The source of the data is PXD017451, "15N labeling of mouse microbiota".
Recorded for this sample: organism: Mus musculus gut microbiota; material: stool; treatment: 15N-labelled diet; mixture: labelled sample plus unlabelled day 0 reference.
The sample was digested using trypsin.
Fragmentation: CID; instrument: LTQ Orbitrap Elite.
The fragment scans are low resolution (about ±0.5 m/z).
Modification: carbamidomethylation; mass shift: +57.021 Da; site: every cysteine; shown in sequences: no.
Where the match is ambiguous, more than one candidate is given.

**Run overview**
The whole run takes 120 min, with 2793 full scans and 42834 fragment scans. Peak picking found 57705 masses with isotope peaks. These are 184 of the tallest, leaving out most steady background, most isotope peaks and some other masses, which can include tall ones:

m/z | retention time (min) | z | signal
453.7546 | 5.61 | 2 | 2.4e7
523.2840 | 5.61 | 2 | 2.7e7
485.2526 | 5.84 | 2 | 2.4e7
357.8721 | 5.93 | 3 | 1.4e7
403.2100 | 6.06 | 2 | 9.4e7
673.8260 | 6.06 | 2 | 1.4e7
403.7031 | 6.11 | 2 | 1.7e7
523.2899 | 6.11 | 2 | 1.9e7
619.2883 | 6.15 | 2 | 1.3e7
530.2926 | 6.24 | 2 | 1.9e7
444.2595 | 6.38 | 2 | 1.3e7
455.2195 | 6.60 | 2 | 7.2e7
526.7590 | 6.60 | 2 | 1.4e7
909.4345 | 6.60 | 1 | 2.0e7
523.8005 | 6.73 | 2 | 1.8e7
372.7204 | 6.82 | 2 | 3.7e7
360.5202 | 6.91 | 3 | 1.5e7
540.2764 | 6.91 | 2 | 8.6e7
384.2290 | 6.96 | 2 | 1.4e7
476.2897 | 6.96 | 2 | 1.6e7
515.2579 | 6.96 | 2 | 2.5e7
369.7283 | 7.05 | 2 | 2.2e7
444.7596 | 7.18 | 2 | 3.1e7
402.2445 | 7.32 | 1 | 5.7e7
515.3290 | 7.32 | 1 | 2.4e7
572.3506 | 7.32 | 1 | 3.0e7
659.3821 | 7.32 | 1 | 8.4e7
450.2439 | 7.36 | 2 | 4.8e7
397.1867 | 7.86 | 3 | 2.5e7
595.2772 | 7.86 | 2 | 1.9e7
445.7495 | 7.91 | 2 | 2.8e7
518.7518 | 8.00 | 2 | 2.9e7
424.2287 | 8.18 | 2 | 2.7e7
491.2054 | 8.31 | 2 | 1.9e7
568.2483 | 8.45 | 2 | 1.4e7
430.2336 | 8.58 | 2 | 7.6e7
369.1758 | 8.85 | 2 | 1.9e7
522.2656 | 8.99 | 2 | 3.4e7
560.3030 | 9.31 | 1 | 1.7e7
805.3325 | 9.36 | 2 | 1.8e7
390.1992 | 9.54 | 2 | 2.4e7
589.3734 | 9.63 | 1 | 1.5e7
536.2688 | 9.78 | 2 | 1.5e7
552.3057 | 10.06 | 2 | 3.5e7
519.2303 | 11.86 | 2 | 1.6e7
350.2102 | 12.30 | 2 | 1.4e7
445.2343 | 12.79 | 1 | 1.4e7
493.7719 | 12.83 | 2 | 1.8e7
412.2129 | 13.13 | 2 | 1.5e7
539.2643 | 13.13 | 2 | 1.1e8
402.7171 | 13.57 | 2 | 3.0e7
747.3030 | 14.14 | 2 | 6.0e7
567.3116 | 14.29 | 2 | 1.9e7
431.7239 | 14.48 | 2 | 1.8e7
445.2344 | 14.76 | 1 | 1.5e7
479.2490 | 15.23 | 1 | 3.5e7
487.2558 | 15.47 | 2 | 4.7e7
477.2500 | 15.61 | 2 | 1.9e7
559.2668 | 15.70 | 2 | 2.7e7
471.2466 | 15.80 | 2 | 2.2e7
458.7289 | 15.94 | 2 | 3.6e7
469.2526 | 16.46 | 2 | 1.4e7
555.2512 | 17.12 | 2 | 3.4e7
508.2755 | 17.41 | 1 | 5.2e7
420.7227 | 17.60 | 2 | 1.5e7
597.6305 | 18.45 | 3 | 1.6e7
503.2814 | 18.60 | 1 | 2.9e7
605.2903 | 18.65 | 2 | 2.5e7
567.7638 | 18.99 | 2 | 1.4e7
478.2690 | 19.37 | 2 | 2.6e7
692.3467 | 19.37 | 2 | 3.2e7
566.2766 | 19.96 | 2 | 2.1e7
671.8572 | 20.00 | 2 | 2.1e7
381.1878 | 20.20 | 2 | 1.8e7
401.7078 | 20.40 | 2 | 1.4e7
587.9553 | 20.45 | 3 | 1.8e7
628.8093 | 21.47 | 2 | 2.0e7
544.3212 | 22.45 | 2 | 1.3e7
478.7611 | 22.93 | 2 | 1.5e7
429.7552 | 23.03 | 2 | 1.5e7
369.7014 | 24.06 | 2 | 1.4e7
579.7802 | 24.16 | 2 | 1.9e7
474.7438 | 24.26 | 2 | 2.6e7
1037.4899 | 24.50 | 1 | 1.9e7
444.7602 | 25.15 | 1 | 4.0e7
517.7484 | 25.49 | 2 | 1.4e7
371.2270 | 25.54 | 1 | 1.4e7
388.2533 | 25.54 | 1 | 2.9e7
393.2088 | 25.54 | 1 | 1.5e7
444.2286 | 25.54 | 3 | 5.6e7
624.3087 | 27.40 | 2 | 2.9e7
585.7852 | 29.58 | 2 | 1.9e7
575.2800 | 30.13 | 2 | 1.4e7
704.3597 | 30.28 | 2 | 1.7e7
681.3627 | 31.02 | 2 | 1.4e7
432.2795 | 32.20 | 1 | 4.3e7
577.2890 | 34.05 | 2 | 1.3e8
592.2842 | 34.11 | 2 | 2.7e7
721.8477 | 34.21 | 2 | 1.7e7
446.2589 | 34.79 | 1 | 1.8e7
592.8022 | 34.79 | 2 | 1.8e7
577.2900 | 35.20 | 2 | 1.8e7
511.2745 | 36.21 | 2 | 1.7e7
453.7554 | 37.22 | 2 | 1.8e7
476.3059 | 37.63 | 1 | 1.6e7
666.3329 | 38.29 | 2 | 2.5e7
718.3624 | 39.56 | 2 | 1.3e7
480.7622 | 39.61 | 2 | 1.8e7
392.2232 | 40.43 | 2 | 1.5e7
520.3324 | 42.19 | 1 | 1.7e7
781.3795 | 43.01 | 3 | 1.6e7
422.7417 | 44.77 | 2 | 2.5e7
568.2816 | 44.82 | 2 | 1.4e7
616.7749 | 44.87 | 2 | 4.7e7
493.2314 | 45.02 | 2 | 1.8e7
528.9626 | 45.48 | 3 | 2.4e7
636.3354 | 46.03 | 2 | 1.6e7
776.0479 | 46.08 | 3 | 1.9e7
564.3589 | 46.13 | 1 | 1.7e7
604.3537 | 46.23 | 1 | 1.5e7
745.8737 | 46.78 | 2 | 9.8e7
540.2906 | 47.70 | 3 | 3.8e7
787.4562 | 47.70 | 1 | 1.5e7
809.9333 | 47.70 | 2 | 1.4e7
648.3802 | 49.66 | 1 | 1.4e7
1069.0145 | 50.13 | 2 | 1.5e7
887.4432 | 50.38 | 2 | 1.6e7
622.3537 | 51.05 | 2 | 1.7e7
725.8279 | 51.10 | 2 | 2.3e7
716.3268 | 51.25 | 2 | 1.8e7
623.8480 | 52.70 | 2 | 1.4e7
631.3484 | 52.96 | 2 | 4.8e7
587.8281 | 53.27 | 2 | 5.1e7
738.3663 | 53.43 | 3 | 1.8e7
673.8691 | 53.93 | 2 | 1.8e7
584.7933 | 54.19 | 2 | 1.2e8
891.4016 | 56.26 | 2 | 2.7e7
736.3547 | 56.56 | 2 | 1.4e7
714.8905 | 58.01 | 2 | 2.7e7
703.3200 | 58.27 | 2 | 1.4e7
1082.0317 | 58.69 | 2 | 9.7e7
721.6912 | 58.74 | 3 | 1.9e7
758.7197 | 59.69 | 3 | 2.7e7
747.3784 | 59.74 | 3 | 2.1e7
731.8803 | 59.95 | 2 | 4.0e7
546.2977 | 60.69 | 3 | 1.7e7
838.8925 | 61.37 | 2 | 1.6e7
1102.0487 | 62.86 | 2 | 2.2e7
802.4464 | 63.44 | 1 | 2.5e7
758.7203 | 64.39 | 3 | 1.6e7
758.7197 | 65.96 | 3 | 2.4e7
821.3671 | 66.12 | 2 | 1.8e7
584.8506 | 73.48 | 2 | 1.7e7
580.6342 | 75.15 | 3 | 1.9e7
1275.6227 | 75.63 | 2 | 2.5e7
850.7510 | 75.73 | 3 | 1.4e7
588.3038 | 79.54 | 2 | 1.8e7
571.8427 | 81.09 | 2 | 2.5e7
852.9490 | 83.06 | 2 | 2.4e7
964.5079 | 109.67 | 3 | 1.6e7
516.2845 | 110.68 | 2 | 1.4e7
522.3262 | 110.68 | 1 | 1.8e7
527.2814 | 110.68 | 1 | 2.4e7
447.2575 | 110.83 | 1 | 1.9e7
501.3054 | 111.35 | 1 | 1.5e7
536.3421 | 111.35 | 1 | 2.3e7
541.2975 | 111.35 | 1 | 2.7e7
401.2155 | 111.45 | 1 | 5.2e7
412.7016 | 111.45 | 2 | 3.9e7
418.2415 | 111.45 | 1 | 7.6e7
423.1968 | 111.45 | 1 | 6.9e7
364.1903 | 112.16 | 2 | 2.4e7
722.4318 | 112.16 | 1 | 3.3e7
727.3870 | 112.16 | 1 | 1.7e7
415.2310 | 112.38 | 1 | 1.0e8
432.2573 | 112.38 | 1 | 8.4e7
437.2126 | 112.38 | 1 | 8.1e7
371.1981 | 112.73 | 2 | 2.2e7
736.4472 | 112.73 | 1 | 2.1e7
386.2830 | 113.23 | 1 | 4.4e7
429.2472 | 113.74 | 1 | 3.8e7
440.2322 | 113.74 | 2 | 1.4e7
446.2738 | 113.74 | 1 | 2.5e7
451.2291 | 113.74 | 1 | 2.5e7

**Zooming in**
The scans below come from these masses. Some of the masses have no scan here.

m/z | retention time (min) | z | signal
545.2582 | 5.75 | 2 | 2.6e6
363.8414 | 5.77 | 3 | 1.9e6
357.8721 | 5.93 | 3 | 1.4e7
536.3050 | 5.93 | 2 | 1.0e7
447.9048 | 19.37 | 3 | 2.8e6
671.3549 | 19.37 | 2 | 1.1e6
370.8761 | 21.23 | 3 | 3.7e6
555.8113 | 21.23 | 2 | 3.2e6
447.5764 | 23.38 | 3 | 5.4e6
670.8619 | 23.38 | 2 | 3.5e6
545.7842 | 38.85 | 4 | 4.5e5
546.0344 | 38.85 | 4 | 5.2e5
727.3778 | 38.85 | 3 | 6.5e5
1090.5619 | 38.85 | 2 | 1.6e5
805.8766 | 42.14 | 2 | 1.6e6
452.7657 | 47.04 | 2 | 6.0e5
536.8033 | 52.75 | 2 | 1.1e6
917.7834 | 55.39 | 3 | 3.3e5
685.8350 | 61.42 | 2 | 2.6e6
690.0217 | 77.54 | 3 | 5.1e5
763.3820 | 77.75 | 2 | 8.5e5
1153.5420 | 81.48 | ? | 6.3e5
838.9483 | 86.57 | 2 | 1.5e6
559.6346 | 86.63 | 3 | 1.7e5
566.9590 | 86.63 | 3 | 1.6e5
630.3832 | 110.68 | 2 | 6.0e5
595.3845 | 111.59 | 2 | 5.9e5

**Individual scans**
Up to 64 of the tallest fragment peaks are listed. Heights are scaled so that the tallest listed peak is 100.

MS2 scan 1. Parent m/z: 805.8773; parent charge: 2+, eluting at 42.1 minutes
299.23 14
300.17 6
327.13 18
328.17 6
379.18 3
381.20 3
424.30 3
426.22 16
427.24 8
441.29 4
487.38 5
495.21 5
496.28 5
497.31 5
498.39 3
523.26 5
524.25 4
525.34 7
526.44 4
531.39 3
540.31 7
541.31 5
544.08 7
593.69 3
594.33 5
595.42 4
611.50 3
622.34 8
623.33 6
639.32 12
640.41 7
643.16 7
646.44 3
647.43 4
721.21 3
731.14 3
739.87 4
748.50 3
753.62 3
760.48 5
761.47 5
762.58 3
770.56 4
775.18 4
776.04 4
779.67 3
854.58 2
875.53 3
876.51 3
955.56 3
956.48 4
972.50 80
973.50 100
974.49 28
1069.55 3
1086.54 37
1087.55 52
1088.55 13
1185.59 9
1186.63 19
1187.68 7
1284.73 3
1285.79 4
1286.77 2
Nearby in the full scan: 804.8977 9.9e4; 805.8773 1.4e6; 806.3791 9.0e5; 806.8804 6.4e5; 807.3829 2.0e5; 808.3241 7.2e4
Peak identities:
y4: 531.39
y5: 646.44
y6: 760.48
y7: 875.53
y8: 972.50
y9: 1086.54
y10: 1185.59
y11: 1284.73
b2: 327.13
b3: 426.22
b4: 525.34
b5: 639.32
y9-NH3: 1069.55
b5-NH3: 622.34
a2: 299.23
a4: 497.31
Leading candidate: YYVVNPDNDENLR
Chance of being right: 99%

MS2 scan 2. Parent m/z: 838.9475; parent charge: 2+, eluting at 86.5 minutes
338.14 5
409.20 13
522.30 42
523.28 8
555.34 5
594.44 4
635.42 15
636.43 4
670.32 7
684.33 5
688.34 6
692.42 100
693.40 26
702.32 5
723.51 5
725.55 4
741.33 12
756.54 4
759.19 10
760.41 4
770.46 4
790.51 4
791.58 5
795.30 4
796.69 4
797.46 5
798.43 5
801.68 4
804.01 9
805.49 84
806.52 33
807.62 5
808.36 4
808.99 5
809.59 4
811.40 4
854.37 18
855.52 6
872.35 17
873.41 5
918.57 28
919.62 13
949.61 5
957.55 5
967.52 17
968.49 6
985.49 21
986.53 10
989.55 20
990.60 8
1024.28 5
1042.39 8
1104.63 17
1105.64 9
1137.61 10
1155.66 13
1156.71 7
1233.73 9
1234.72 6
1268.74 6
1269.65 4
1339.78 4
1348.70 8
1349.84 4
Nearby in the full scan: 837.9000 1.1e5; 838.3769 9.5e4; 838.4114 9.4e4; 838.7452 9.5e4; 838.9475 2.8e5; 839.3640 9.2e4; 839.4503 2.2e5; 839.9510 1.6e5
Peak identities:
y2: 338.14
y3: 409.20
y4: 522.30
y5: 635.42
y6: 692.42
y7: 805.49
y8: 918.57
y9: 989.55
y10: 1104.63
y11: 1233.73
y12: 1348.70
y13^2: 725.55
b7: 688.34
b8: 759.19
b9: 872.35
b10: 985.49
b11: 1042.39
b12: 1155.66
b13: 1268.74
b14: 1339.78
b6-H2O: 555.34
b7-H2O: 670.32
b8-H2O: 741.33
b9-H2O: 854.37
b10-H2O: 967.52
b12-H2O: 1137.61
a10: 957.55
y4 13C: 523.28
y5 13C: 636.43
y6 13C: 693.40
y7 13C: 806.52
b9-H2O 13C: 855.52
b9 13C: 873.41
y8 13C: 919.62
b10-H2O 13C: 968.49
b10 13C: 986.53
y9 13C: 990.60
y10 13C: 1105.64
b12 13C: 1156.71
y11 13C: 1234.72
b13 13C: 1269.65
y12 13C: 1349.84
Leading candidate: GLGTDEDAIIGILAYR
Chance of being right: 99%

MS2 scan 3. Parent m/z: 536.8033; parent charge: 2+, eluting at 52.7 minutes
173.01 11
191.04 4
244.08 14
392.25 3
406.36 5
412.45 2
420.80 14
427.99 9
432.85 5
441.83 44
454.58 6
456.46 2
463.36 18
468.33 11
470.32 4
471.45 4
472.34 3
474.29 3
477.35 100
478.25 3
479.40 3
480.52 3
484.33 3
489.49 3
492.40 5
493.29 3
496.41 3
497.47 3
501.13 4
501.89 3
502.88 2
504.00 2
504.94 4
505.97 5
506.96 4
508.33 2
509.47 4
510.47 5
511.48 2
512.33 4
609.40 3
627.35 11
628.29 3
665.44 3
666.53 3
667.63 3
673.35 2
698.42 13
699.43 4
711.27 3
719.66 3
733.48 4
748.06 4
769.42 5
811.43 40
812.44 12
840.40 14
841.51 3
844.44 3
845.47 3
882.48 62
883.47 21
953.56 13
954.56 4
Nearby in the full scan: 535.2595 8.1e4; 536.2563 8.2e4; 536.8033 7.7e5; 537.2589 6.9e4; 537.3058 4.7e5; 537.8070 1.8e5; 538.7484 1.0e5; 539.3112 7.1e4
Peak identities:
y2: 191.04
b4: 512.33
b5: 627.35
b6: 698.42
b7: 811.43
b8: 882.48
b8^2: 441.83
b9: 953.56
b9^2: 477.35
y2-H2O: 173.01
y3-H2O: 244.08
b5-H2O: 609.40
b9-H2O^2: 468.33
a4: 484.33
b5 13C: 628.29
b6 13C: 699.43
b7 13C: 812.44
b8 13C: 883.47
b9 13C: 954.56
Leading candidate: LRLEDALAAT
Chance of being right: 99%

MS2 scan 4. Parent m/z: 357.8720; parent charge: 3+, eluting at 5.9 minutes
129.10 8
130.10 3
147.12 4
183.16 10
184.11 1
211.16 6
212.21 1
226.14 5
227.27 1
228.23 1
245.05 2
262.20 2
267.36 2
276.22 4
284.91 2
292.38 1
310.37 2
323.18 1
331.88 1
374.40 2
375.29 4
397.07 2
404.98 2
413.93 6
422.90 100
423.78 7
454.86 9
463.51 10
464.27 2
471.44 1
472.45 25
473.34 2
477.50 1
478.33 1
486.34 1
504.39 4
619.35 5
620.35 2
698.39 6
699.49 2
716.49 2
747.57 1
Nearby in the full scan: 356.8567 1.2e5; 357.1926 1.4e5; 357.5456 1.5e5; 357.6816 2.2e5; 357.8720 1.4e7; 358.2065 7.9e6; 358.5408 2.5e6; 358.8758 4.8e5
Peak identities:
y1: 147.12
y2: 262.20
y3: 375.29
y4: 504.39
y5: 619.35
y6^2: 374.40
y7^2: 422.90
y8^2: 472.45
b5^2: 284.91
y1-H2O: 129.10
y7-H2O^2: 413.93
b2-NH3: 211.16
b8^2 or y8-H2O^2: 463.51
y5 13C: 620.35
Leading candidate: KVPKDQ(+0.98)IDK
Chance of being right: 98%

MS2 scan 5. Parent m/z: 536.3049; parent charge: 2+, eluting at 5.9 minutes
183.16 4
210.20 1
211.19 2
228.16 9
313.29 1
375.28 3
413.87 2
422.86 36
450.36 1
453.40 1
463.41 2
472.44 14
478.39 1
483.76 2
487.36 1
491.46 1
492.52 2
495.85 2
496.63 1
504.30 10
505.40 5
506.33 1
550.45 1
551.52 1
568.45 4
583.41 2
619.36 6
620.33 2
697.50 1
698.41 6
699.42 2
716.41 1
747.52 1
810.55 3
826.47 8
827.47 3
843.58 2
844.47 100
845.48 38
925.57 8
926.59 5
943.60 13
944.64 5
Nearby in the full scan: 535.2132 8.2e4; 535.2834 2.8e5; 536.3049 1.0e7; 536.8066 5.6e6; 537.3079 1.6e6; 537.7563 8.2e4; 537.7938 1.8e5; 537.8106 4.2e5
The same neutral mass as scan 4, in a different charge state and at about the same time. The peaks in common include that scan's y3, y4, y5, y7^2 and y8^2.
Peak identities:
y3: 375.28
y4: 504.30
y5: 619.36
y7: 844.47
y7^2: 422.86
y8: 943.60
y8^2: 472.44
b2: 228.16
b4: 453.40
b5: 568.45
b6: 697.50
b7: 810.55
b8: 925.57
y7-H2O: 826.47
b2-NH3: 211.19
y5 13C: 620.33
y7 13C: 845.48
y8 13C: 944.64
Leading candidate: KVPKDQ(+0.98)IDK
Chance of being right: 99%

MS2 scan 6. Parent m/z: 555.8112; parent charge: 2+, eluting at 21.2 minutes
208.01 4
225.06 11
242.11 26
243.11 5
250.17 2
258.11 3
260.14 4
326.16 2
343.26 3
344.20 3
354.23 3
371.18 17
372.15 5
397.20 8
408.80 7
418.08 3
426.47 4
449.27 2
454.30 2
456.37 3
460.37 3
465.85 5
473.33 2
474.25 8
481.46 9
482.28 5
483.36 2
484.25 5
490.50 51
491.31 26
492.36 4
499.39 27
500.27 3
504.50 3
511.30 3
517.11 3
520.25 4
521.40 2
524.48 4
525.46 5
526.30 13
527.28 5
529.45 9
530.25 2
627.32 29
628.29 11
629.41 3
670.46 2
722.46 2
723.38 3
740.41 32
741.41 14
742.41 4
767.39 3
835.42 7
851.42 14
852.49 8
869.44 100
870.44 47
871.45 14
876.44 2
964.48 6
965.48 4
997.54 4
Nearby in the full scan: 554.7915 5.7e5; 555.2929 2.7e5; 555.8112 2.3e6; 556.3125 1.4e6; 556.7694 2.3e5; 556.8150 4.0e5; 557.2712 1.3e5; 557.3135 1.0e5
Peak identities:
y2: 260.14
y3: 397.20
y4: 526.30
y5: 627.32
y6: 740.41
y7: 869.44
y8: 997.54
y8^2: 499.39
b2: 242.11
b3: 371.18
b4: 484.25
b7: 851.42
b8: 964.48
y6-H2O: 722.46
y6-NH3: 723.38
y8-H2O^2: 490.50
b2-NH3: 225.06
b3-NH3: 354.23
a3: 343.26
b3 13C: 372.15
y4 13C: 527.28
y5 13C: 628.29
y6 13C: 741.41
b7 13C: 852.49
y7 13C: 870.44
b8 13C: 965.48
Leading candidate: IQELTEHLK
Chance of being right: 99%

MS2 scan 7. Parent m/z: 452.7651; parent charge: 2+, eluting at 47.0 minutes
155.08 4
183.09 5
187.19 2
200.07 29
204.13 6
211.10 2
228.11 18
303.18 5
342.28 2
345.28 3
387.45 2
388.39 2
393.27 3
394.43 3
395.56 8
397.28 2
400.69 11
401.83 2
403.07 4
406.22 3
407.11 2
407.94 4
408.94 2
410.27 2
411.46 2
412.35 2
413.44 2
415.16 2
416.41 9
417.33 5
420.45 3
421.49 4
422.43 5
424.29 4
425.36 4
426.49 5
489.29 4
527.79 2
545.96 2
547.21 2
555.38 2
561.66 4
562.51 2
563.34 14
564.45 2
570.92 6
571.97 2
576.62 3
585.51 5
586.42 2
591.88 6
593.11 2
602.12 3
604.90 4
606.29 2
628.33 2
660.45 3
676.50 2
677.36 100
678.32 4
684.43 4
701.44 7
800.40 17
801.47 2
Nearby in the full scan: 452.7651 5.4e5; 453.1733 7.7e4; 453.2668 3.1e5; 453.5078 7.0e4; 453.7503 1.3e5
Peak identities:
y2: 204.13
y3: 303.18
y4: 416.41
y5: 563.34
y6: 677.36
y7^2: 395.56
b2: 228.11
b4: 489.29
b6: 701.44
b2-NH3: 211.10
b6-NH3: 684.43
a2: 200.07
y5 13C: 564.45
y6 13C: 678.32
Leading candidate: NLNFLVGK
Chance of being right: 99%

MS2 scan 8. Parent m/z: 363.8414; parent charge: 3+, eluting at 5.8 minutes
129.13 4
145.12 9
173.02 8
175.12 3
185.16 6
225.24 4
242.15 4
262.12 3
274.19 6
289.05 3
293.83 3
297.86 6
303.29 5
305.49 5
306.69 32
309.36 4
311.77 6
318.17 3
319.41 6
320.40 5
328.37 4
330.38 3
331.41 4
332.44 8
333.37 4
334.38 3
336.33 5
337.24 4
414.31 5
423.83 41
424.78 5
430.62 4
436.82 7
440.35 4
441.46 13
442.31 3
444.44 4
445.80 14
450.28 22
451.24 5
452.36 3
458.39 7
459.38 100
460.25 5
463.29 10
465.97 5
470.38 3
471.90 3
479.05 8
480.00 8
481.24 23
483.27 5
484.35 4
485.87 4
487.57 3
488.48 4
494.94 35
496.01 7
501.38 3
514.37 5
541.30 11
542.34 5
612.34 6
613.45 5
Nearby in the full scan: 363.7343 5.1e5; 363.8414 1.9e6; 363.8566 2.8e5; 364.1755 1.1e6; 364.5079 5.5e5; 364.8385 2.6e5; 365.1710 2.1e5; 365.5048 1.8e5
Peak identities:
y1: 175.12
y2: 262.12
y4: 450.28
y8^2: 459.38
y8^3: 306.69
y9^2: 494.94
b2: 173.02
a2: 145.12
y4 13C: 451.24
Leading candidate: TAGHCISTSR
Chance of being right: 95%

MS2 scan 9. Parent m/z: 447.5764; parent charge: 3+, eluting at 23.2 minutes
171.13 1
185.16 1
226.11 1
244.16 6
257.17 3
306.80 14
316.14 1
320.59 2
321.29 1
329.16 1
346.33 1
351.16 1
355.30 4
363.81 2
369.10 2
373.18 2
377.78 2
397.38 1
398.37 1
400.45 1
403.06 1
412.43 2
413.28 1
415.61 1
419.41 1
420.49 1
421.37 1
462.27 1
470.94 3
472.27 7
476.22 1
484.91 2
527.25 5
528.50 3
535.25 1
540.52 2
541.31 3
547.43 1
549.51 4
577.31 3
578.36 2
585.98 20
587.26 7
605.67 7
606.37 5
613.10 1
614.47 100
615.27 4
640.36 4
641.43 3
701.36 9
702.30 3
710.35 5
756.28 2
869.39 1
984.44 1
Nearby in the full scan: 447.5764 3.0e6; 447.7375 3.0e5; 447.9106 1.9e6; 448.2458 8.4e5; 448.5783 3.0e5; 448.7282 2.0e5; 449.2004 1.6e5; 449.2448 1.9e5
Peak identities:
y2: 244.16
y4: 472.27
y5: 587.26
y6: 701.36
y10^2: 585.98
y11^2: 614.47
b5: 541.31
b6: 640.36
b7^2: 377.78
b10^2: 549.51
y6 13C: 702.30
Leading candidate: IGDRVVNDVEPK
Chance of being right: 99%

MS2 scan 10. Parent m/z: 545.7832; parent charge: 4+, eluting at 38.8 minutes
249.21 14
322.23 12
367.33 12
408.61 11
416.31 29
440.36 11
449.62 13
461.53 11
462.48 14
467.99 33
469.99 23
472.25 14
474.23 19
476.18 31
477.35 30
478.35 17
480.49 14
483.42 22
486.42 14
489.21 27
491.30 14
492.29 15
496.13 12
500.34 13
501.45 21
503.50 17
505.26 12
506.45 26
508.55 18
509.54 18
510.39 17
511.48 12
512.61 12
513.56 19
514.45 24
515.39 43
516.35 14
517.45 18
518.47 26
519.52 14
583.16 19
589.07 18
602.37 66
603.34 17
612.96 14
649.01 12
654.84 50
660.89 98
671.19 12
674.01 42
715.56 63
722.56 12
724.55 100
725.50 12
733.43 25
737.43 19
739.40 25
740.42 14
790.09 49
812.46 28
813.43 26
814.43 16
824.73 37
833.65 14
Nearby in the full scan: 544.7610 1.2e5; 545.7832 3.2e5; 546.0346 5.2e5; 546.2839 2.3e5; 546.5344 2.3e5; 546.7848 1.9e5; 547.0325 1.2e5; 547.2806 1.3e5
Peak identities:
y4: 416.31
y5: 515.39
y6: 602.37
y7: 733.43
y13^2: 722.56
y18^3: 660.89
b7: 737.43
b12^2: 674.01
b13^2: 724.55
b14^2: 790.09
b15^2: 833.65
b5-H2O: 491.30
b5-NH3: 492.29
y5 13C: 516.35
y6 13C: 603.34
Leading candidate: TVGHNIDLRPNETMSVAPTK
Chance of being right: 99%

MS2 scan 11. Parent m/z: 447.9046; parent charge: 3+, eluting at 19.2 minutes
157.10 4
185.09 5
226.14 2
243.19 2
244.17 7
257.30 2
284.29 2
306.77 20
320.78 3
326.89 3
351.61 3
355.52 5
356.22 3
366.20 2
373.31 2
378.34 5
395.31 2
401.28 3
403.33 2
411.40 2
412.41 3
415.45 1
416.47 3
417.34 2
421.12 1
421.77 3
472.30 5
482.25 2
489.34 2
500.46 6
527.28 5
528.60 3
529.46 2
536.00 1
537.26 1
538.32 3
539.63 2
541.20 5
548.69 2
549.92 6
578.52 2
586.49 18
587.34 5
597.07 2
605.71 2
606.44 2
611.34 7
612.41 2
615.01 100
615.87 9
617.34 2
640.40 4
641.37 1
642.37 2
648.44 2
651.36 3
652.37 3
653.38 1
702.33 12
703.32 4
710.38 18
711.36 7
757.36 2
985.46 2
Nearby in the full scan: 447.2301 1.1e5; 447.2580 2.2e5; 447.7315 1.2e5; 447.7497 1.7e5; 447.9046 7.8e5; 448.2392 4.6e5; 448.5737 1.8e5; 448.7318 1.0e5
Relative to scan 9, the neutral mass is about 0.98 Da heavier. The peaks in common include that scan's b6, b10^2, y2 and y4.
Peak identities:
y2: 244.17
y4: 472.30
y6: 702.33
y6^2: 351.61
y7^2: 401.28
y10^2: 586.49
y11^2: 615.01
b6: 640.40
b6^2: 320.78
b7^2: 378.34
b10^2: 549.92
y2-H2O: 226.14
y3-NH3: 356.22
b6 13C: 641.37
y6 13C: 703.32
Leading candidate: IGDRVVN(+0.98)DVEPK
Chance of being right: 99%

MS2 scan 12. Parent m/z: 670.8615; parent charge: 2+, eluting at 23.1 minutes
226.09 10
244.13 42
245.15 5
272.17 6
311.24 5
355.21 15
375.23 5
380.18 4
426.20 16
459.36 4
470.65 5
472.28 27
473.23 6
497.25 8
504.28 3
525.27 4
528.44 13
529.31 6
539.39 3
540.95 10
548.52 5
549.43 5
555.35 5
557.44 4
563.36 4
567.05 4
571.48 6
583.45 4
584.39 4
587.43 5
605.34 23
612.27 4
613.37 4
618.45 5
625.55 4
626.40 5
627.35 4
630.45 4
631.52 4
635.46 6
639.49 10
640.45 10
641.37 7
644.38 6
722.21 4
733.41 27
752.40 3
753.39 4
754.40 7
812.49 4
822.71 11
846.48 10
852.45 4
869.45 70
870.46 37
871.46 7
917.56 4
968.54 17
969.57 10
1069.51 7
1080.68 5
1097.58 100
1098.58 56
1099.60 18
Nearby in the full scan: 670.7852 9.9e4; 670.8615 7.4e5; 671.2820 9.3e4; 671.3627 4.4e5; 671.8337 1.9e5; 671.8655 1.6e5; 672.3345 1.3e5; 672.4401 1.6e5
The same neutral mass as scan 9, at another charge and at about the same time. Shared peaks include scan 9's b6, y2, y4 and y5.
Peak identities:
y2: 244.13
y4: 472.28
y5: 587.43
y9^2: 528.44
b6: 640.45
b7: 754.40
b8: 869.45
b9: 968.54
b10: 1097.58
y2-H2O: 226.09
y3-H2O: 355.21
y11-H2O^2: 605.34
b8-NH3: 852.45
y4 13C: 473.23
b8 13C: 870.46
b9 13C: 969.57
b10 13C: 1098.58
Leading candidate: IGDRVVNDVEPK
Chance of being right: 99%

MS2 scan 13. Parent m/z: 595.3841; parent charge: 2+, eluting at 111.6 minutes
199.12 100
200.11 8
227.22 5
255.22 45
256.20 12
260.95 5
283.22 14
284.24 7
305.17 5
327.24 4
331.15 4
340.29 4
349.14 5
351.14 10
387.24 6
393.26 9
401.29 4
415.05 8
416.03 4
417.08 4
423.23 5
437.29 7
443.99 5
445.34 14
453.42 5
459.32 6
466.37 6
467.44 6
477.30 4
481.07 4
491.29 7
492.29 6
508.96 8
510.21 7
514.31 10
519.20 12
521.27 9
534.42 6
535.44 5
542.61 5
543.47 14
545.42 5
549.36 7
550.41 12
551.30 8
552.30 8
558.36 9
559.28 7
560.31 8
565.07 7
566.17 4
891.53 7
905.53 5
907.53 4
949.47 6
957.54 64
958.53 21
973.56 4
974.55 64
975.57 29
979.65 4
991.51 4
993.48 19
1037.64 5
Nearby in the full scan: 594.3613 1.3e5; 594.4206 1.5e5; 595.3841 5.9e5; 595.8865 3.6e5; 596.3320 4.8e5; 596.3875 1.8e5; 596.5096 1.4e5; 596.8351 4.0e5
Peak identities: no assignments
Leading candidate: unassigned

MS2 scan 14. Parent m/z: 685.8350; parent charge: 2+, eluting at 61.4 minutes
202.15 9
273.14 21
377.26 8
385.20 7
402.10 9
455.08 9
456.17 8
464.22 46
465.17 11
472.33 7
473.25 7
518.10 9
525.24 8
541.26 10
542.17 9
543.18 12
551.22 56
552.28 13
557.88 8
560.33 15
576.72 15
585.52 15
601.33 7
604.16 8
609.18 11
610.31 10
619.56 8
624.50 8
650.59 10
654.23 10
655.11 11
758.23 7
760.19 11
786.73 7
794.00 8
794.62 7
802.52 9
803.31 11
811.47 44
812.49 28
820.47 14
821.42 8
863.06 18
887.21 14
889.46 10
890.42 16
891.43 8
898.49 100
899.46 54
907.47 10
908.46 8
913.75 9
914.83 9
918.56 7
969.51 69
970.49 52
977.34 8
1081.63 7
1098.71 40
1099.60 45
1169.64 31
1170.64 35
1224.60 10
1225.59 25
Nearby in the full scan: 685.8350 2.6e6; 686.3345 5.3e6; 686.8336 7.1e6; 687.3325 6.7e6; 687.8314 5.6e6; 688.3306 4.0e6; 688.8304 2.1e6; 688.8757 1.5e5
Peak identities:
y3: 377.26
y4: 464.22
y5: 551.22
y7: 811.47
y8: 898.49
y9: 969.51
y10: 1098.71
y11: 1169.64
y11^2: 585.52
b2: 202.15
b3: 273.14
b4: 402.10
b5: 473.25
b6: 560.33
b8: 820.47
b9: 907.47
b12: 1224.60
y10-NH3: 1081.63
b4-NH3: 385.20
b6-NH3: 543.18
b8-NH3: 803.31
b9-H2O: 889.46
b9-NH3: 890.42
b10-NH3: 977.34
y4 13C: 465.17
y5 13C: 552.28
y7 13C: 812.49
b8 13C: 821.42
b9-NH3 13C: 891.43
y8 13C: 899.46
y9 13C: 970.49
Leading candidate: NSAEASFLSSMVK
Chance of being right: 99%

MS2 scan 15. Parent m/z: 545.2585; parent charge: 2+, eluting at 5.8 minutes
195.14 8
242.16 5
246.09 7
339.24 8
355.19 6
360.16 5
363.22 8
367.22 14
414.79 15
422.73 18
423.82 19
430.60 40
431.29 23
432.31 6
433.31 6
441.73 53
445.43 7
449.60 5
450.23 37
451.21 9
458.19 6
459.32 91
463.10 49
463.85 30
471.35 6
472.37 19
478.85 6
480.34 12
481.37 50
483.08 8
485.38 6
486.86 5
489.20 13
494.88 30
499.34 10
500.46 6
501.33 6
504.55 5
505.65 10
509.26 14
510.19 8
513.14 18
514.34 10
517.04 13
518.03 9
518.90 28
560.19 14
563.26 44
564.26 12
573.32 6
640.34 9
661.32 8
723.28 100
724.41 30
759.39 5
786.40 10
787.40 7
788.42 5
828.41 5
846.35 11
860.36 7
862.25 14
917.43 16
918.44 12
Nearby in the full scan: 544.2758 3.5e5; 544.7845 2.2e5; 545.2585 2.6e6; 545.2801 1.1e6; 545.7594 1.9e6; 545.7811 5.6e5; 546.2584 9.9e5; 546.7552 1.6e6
The same neutral mass as scan 8, in a different charge state and at about the same time. Recurring here: that scan's y4, y8^2 and y9^2.
Peak identities:
y3: 363.22
y4: 450.23
y5: 563.26
y6: 723.28
y7: 860.36
y7^2: 430.60
y8: 917.43
y8^2: 459.32
y9^2: 494.88
b4: 367.22
b6: 640.34
b8: 828.41
b8^2: 414.79
b5-H2O: 509.26
a4: 339.24
y4 13C: 451.21
y5 13C: 564.26
y6 13C: 724.41
y8 13C: 918.44
Leading candidate: TAGHCISTSR
Chance of being right: 99%

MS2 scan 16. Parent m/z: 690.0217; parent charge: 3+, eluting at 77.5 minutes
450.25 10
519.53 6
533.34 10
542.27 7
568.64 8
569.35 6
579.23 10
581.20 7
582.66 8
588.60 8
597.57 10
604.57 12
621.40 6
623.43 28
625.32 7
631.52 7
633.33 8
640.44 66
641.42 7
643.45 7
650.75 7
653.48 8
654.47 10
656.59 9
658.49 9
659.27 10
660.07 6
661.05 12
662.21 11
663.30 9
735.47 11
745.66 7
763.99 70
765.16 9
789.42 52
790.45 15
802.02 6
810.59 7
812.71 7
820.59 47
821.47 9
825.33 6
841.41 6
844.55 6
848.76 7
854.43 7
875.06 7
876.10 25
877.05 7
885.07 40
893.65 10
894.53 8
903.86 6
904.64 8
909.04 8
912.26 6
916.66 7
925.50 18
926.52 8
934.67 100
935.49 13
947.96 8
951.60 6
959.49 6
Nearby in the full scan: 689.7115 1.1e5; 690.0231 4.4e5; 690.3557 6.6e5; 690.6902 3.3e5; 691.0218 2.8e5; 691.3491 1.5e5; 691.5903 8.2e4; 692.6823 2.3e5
Peak identities:
y4: 450.25
y5: 579.23
y7: 789.42
y11^2: 597.57
y13^2: 735.47
y14^2: 763.99
y15^2: 820.59
y16^2: 885.07
y17^2: 934.67
b5: 542.27
b12^2: 640.44
y7 13C: 790.45
Leading candidate: SIVELGIYPAVDPLESTSR, carrying a sodium ion in place of a proton (+21.982 Da) at an undetermined site
Chance of being right: 90%

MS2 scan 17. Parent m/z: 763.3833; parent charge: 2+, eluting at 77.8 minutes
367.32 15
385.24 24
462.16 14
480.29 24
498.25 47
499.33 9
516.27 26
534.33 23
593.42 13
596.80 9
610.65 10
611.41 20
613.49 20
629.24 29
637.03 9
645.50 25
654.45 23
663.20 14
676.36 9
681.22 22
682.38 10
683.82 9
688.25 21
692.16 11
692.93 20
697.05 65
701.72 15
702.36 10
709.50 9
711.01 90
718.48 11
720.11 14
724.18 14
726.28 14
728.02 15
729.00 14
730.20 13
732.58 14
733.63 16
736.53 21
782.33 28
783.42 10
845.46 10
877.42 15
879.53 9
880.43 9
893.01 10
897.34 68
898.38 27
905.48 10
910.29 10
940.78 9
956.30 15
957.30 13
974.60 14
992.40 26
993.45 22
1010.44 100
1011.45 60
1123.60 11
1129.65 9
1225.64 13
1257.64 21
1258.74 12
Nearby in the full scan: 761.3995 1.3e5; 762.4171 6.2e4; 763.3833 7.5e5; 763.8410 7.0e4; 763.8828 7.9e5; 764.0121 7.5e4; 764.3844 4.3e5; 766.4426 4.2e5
Peak identities:
y4: 534.33
y5: 681.22
y6: 782.33
y7: 897.34
y8: 1010.44
y9: 1123.60
b5: 516.27
b8: 845.46
b10: 1129.65
b11: 1257.64
b4-H2O: 385.24
b5-H2O: 498.25
b6-H2O: 611.41
b7-H2O: 726.28
b12^2 or y12-H2O^2: 711.01
y8-H2O or b9: 992.40
b5-H2O 13C: 499.33
y5 13C: 682.38
y6 13C: 783.42
y7 13C: 898.38
y8 13C: 1011.45
b11 13C: 1258.74
Leading candidate: SITTIIDTFHQYS
Chance of being right: 99%

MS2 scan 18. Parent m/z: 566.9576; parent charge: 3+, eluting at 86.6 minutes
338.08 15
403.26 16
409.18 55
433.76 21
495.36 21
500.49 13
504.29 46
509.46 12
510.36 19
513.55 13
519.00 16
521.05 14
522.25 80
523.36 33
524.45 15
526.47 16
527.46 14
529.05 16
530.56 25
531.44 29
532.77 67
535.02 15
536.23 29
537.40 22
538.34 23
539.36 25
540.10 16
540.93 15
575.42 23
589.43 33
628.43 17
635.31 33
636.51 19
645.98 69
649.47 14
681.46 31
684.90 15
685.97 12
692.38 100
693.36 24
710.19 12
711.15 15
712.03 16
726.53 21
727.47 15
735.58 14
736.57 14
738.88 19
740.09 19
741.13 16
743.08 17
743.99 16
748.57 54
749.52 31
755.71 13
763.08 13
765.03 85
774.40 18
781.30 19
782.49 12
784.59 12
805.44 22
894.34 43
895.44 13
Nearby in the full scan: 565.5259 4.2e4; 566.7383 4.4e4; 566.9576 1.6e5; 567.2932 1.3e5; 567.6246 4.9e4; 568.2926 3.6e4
Relative to scan 2, the neutral mass is about 21.97 Da heavier. Shared peaks include that scan's y2, y3, y4, y5, y6 and y7. Moved by the same mass: scan 2's b7 to 710.19, b8 to 781.30, b9 to 894.34.
Peak identities:
y2: 338.08
y3: 409.18
y4: 522.25
y5: 635.31
y6: 692.38
y7: 805.44
y11^2: 628.43
y14^2: 765.03
b7: 710.19
b8: 781.30
b9: 894.34
b11^2: 532.77
b12^2: 589.43
b13^2: 645.98
b14^2: 681.46
b15^2: 763.08
y9^2 or b10-H2O^2: 495.36
b10^2 or y4-H2O: 504.29
y4 13C: 523.36
y6 13C: 693.36
b9 13C: 895.44
Leading candidate: GLGTDEDAIIGILAYR and a sodium ion in place of a proton (+21.982 Da), position not fixed by the fragments
Chance of being right: 90%

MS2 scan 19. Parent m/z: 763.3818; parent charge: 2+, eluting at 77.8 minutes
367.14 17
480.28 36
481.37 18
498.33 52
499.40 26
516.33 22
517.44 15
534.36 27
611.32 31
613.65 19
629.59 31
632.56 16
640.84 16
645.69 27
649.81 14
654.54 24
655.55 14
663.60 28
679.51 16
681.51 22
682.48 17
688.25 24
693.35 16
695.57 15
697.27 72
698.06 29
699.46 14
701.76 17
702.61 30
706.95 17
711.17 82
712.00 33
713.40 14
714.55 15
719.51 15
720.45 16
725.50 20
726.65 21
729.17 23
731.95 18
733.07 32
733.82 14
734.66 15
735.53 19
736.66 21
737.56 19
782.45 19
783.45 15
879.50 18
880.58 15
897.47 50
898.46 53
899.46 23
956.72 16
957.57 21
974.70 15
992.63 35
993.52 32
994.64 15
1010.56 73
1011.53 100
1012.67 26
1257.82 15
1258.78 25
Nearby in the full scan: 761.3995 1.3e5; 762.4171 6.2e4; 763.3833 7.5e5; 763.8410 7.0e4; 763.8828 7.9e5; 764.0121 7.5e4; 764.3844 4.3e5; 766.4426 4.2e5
The same precursor as scan 17 and at about the same time. Recurring here: that scan's b11, y4, y5, y6, y7 and y8.
Peak identities:
y4: 534.36
y5: 681.51
y6: 782.45
y7: 897.47
y8: 1010.56
y11^2: 663.60
b9: 992.63
b11: 1257.82
y7-H2O: 879.50
b5-H2O: 498.33
b9-H2O: 974.70
b5 or y4-H2O: 516.33
b6 or b11^2: 629.59
b12^2 or y12-H2O^2: 711.17
Leading candidate: SITTIIDTFHQYS
Chance of being right: 99%

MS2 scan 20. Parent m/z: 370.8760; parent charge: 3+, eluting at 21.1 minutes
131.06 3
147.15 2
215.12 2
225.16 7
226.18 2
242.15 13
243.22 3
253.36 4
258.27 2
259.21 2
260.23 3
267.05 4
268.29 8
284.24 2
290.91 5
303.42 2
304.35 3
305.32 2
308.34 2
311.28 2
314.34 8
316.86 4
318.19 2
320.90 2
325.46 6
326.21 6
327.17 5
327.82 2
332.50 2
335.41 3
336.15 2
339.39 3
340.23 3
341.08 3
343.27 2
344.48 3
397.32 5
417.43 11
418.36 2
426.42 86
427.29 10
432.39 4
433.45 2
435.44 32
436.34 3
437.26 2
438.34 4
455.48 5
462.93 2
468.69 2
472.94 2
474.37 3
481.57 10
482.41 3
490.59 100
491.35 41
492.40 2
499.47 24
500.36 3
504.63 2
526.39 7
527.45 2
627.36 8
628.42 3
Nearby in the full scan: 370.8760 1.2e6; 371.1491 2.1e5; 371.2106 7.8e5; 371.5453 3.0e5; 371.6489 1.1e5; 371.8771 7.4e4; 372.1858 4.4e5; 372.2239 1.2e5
Same neutral mass as scan 6, at another charge and at about the same time. Shared peaks include that scan's b2, y2, y3, y4, y5 and y8^2.
Peak identities:
y1: 147.15
y2: 260.23
y3: 397.32
y4: 526.39
y5: 627.36
y7^2: 435.44
y8^2: 499.47
b2: 242.15
b7^2: 426.42
b7-H2O^2: 417.43
a3: 343.27
y4 13C: 527.45
y5 13C: 628.42
Leading candidate: IQELTEHLK
Chance of being right: 99%

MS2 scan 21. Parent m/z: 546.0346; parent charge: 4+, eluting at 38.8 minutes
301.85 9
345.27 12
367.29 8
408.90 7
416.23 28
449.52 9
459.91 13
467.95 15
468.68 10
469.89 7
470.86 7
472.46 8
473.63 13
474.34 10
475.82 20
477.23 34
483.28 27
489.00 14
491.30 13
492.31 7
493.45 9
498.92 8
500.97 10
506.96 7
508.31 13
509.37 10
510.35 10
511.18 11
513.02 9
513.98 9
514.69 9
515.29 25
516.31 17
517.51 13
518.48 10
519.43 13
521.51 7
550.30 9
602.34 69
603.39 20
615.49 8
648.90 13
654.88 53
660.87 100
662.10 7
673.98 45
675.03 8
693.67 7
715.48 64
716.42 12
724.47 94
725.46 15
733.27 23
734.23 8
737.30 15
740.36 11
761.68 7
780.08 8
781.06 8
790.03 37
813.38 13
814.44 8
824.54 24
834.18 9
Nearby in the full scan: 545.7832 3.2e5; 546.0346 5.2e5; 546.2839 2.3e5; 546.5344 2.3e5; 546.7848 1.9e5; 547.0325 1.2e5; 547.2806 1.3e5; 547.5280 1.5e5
Peak identities:
y3: 345.27
y4: 416.23
y5: 515.29
y6: 602.34
y6^2: 301.85
y7: 733.27
y14^2: 780.08
y18^3: 660.87
b7: 737.30
b12^2: 673.98
b13^2: 724.47
b14^2: 790.03
b13-H2O^2: 715.48
y6 13C: 603.39
y7 13C: 734.23
Leading candidate: TVGHNIDLRPNETMSVAPTK picked at isotope +1
Chance of being right: 99%

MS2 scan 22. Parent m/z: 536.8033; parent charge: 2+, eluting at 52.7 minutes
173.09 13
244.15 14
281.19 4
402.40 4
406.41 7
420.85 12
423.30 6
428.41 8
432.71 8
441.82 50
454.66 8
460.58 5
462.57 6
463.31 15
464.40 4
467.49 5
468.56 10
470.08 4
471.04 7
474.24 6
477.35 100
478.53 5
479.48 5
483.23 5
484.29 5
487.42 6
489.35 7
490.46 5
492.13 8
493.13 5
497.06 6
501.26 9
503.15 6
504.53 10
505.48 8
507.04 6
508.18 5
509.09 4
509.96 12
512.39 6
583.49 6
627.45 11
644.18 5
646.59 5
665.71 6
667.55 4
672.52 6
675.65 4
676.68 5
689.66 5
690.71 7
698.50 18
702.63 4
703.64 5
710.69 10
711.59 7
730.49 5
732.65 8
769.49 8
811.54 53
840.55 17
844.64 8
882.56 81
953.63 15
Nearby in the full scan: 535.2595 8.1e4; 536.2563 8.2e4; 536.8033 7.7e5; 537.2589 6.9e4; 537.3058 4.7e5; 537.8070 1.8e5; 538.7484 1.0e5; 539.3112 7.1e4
Same precursor as scan 3 and at about the same time. Shared peaks include scan 3's b4, b5, b6, b7, b8, b8^2, b9 and b9^2.
Peak identities:
b4: 512.39
b5: 627.45
b6: 698.50
b7: 811.54
b8: 882.56
b8^2: 441.82
b9: 953.63
b9^2: 477.35
y2-H2O: 173.09
y3-H2O: 244.15
y5-H2O: 428.41
Leading candidate: LRLEDALAAT
Chance of being right: 99%

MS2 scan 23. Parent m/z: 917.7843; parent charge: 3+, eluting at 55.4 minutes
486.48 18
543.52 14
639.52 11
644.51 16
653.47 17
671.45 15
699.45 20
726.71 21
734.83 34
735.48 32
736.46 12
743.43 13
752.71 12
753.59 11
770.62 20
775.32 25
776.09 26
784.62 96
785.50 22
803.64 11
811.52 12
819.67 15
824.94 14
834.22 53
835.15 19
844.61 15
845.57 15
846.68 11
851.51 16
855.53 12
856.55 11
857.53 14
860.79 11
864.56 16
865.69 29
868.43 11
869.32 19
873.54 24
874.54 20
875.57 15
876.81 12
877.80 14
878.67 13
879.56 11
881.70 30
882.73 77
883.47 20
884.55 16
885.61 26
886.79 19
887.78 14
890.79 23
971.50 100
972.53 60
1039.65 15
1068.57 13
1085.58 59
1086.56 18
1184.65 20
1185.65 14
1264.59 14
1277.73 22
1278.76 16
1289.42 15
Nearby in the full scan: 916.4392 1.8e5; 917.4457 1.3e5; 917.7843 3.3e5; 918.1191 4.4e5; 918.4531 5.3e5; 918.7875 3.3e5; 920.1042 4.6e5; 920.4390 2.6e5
Peak identities:
y8: 971.50
y8^2: 486.48
y9: 1085.58
y10: 1184.65
b7: 699.45
b9: 883.47
b13^2: 653.47
b14^2: 734.83
b15^2: 784.62
b16^2: 834.22
b24^2: 1289.42
y9-NH3: 1068.57
b13-H2O^2: 644.51
a7: 671.45
y8 13C: 972.53
y9 13C: 1086.56
y10 13C: 1185.65
Leading candidate: SGDALRVPSGTTYYVVNPDNNENLR
Chance of being right: 90%

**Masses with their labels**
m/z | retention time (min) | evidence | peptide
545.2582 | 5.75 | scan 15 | TAGHCISTSR
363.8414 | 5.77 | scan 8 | TAGHCISTSR
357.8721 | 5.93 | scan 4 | KVPKDQ(+0.98)IDK
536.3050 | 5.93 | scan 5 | KVPKDQ(+0.98)IDK
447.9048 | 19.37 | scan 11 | IGDRVVN(+0.98)DVEPK
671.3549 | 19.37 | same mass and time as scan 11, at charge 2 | IGDRVVN(+0.98)DVEPK
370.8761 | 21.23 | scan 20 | IQELTEHLK
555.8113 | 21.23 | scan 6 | IQELTEHLK
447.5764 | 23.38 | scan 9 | IGDRVVNDVEPK
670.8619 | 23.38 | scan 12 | IGDRVVNDVEPK
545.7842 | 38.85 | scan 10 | TVGHNIDLRPNETMSVAPTK
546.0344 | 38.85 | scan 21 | TVGHNIDLRPNETMSVAPTK picked at isotope +1
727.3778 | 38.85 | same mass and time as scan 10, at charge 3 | TVGHNIDLRPNETMSVAPTK
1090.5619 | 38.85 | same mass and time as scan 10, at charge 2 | TVGHNIDLRPNETMSVAPTK
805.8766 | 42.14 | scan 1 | YYVVNPDNDENLR
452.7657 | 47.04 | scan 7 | NLNFLVGK
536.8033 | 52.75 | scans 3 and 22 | LRLEDALAAT
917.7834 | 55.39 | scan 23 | SGDALRVPSGTTYYVVNPDNNENLR
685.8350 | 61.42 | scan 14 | NSAEASFLSSMVK
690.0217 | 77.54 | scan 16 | SIVELGIYPAVDPLESTSR with a sodium ion in place of a proton (+21.982 Da) (unlocalised)
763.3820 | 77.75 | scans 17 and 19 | SITTIIDTFHQYS
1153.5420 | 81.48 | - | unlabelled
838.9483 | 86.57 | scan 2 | GLGTDEDAIIGILAYR
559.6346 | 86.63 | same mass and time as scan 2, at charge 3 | GLGTDEDAIIGILAYR
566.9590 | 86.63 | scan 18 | GLGTDEDAIIGILAYR with a sodium ion in place of a proton (+21.982 Da) (unlocalised)
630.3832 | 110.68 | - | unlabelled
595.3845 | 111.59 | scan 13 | unlabelled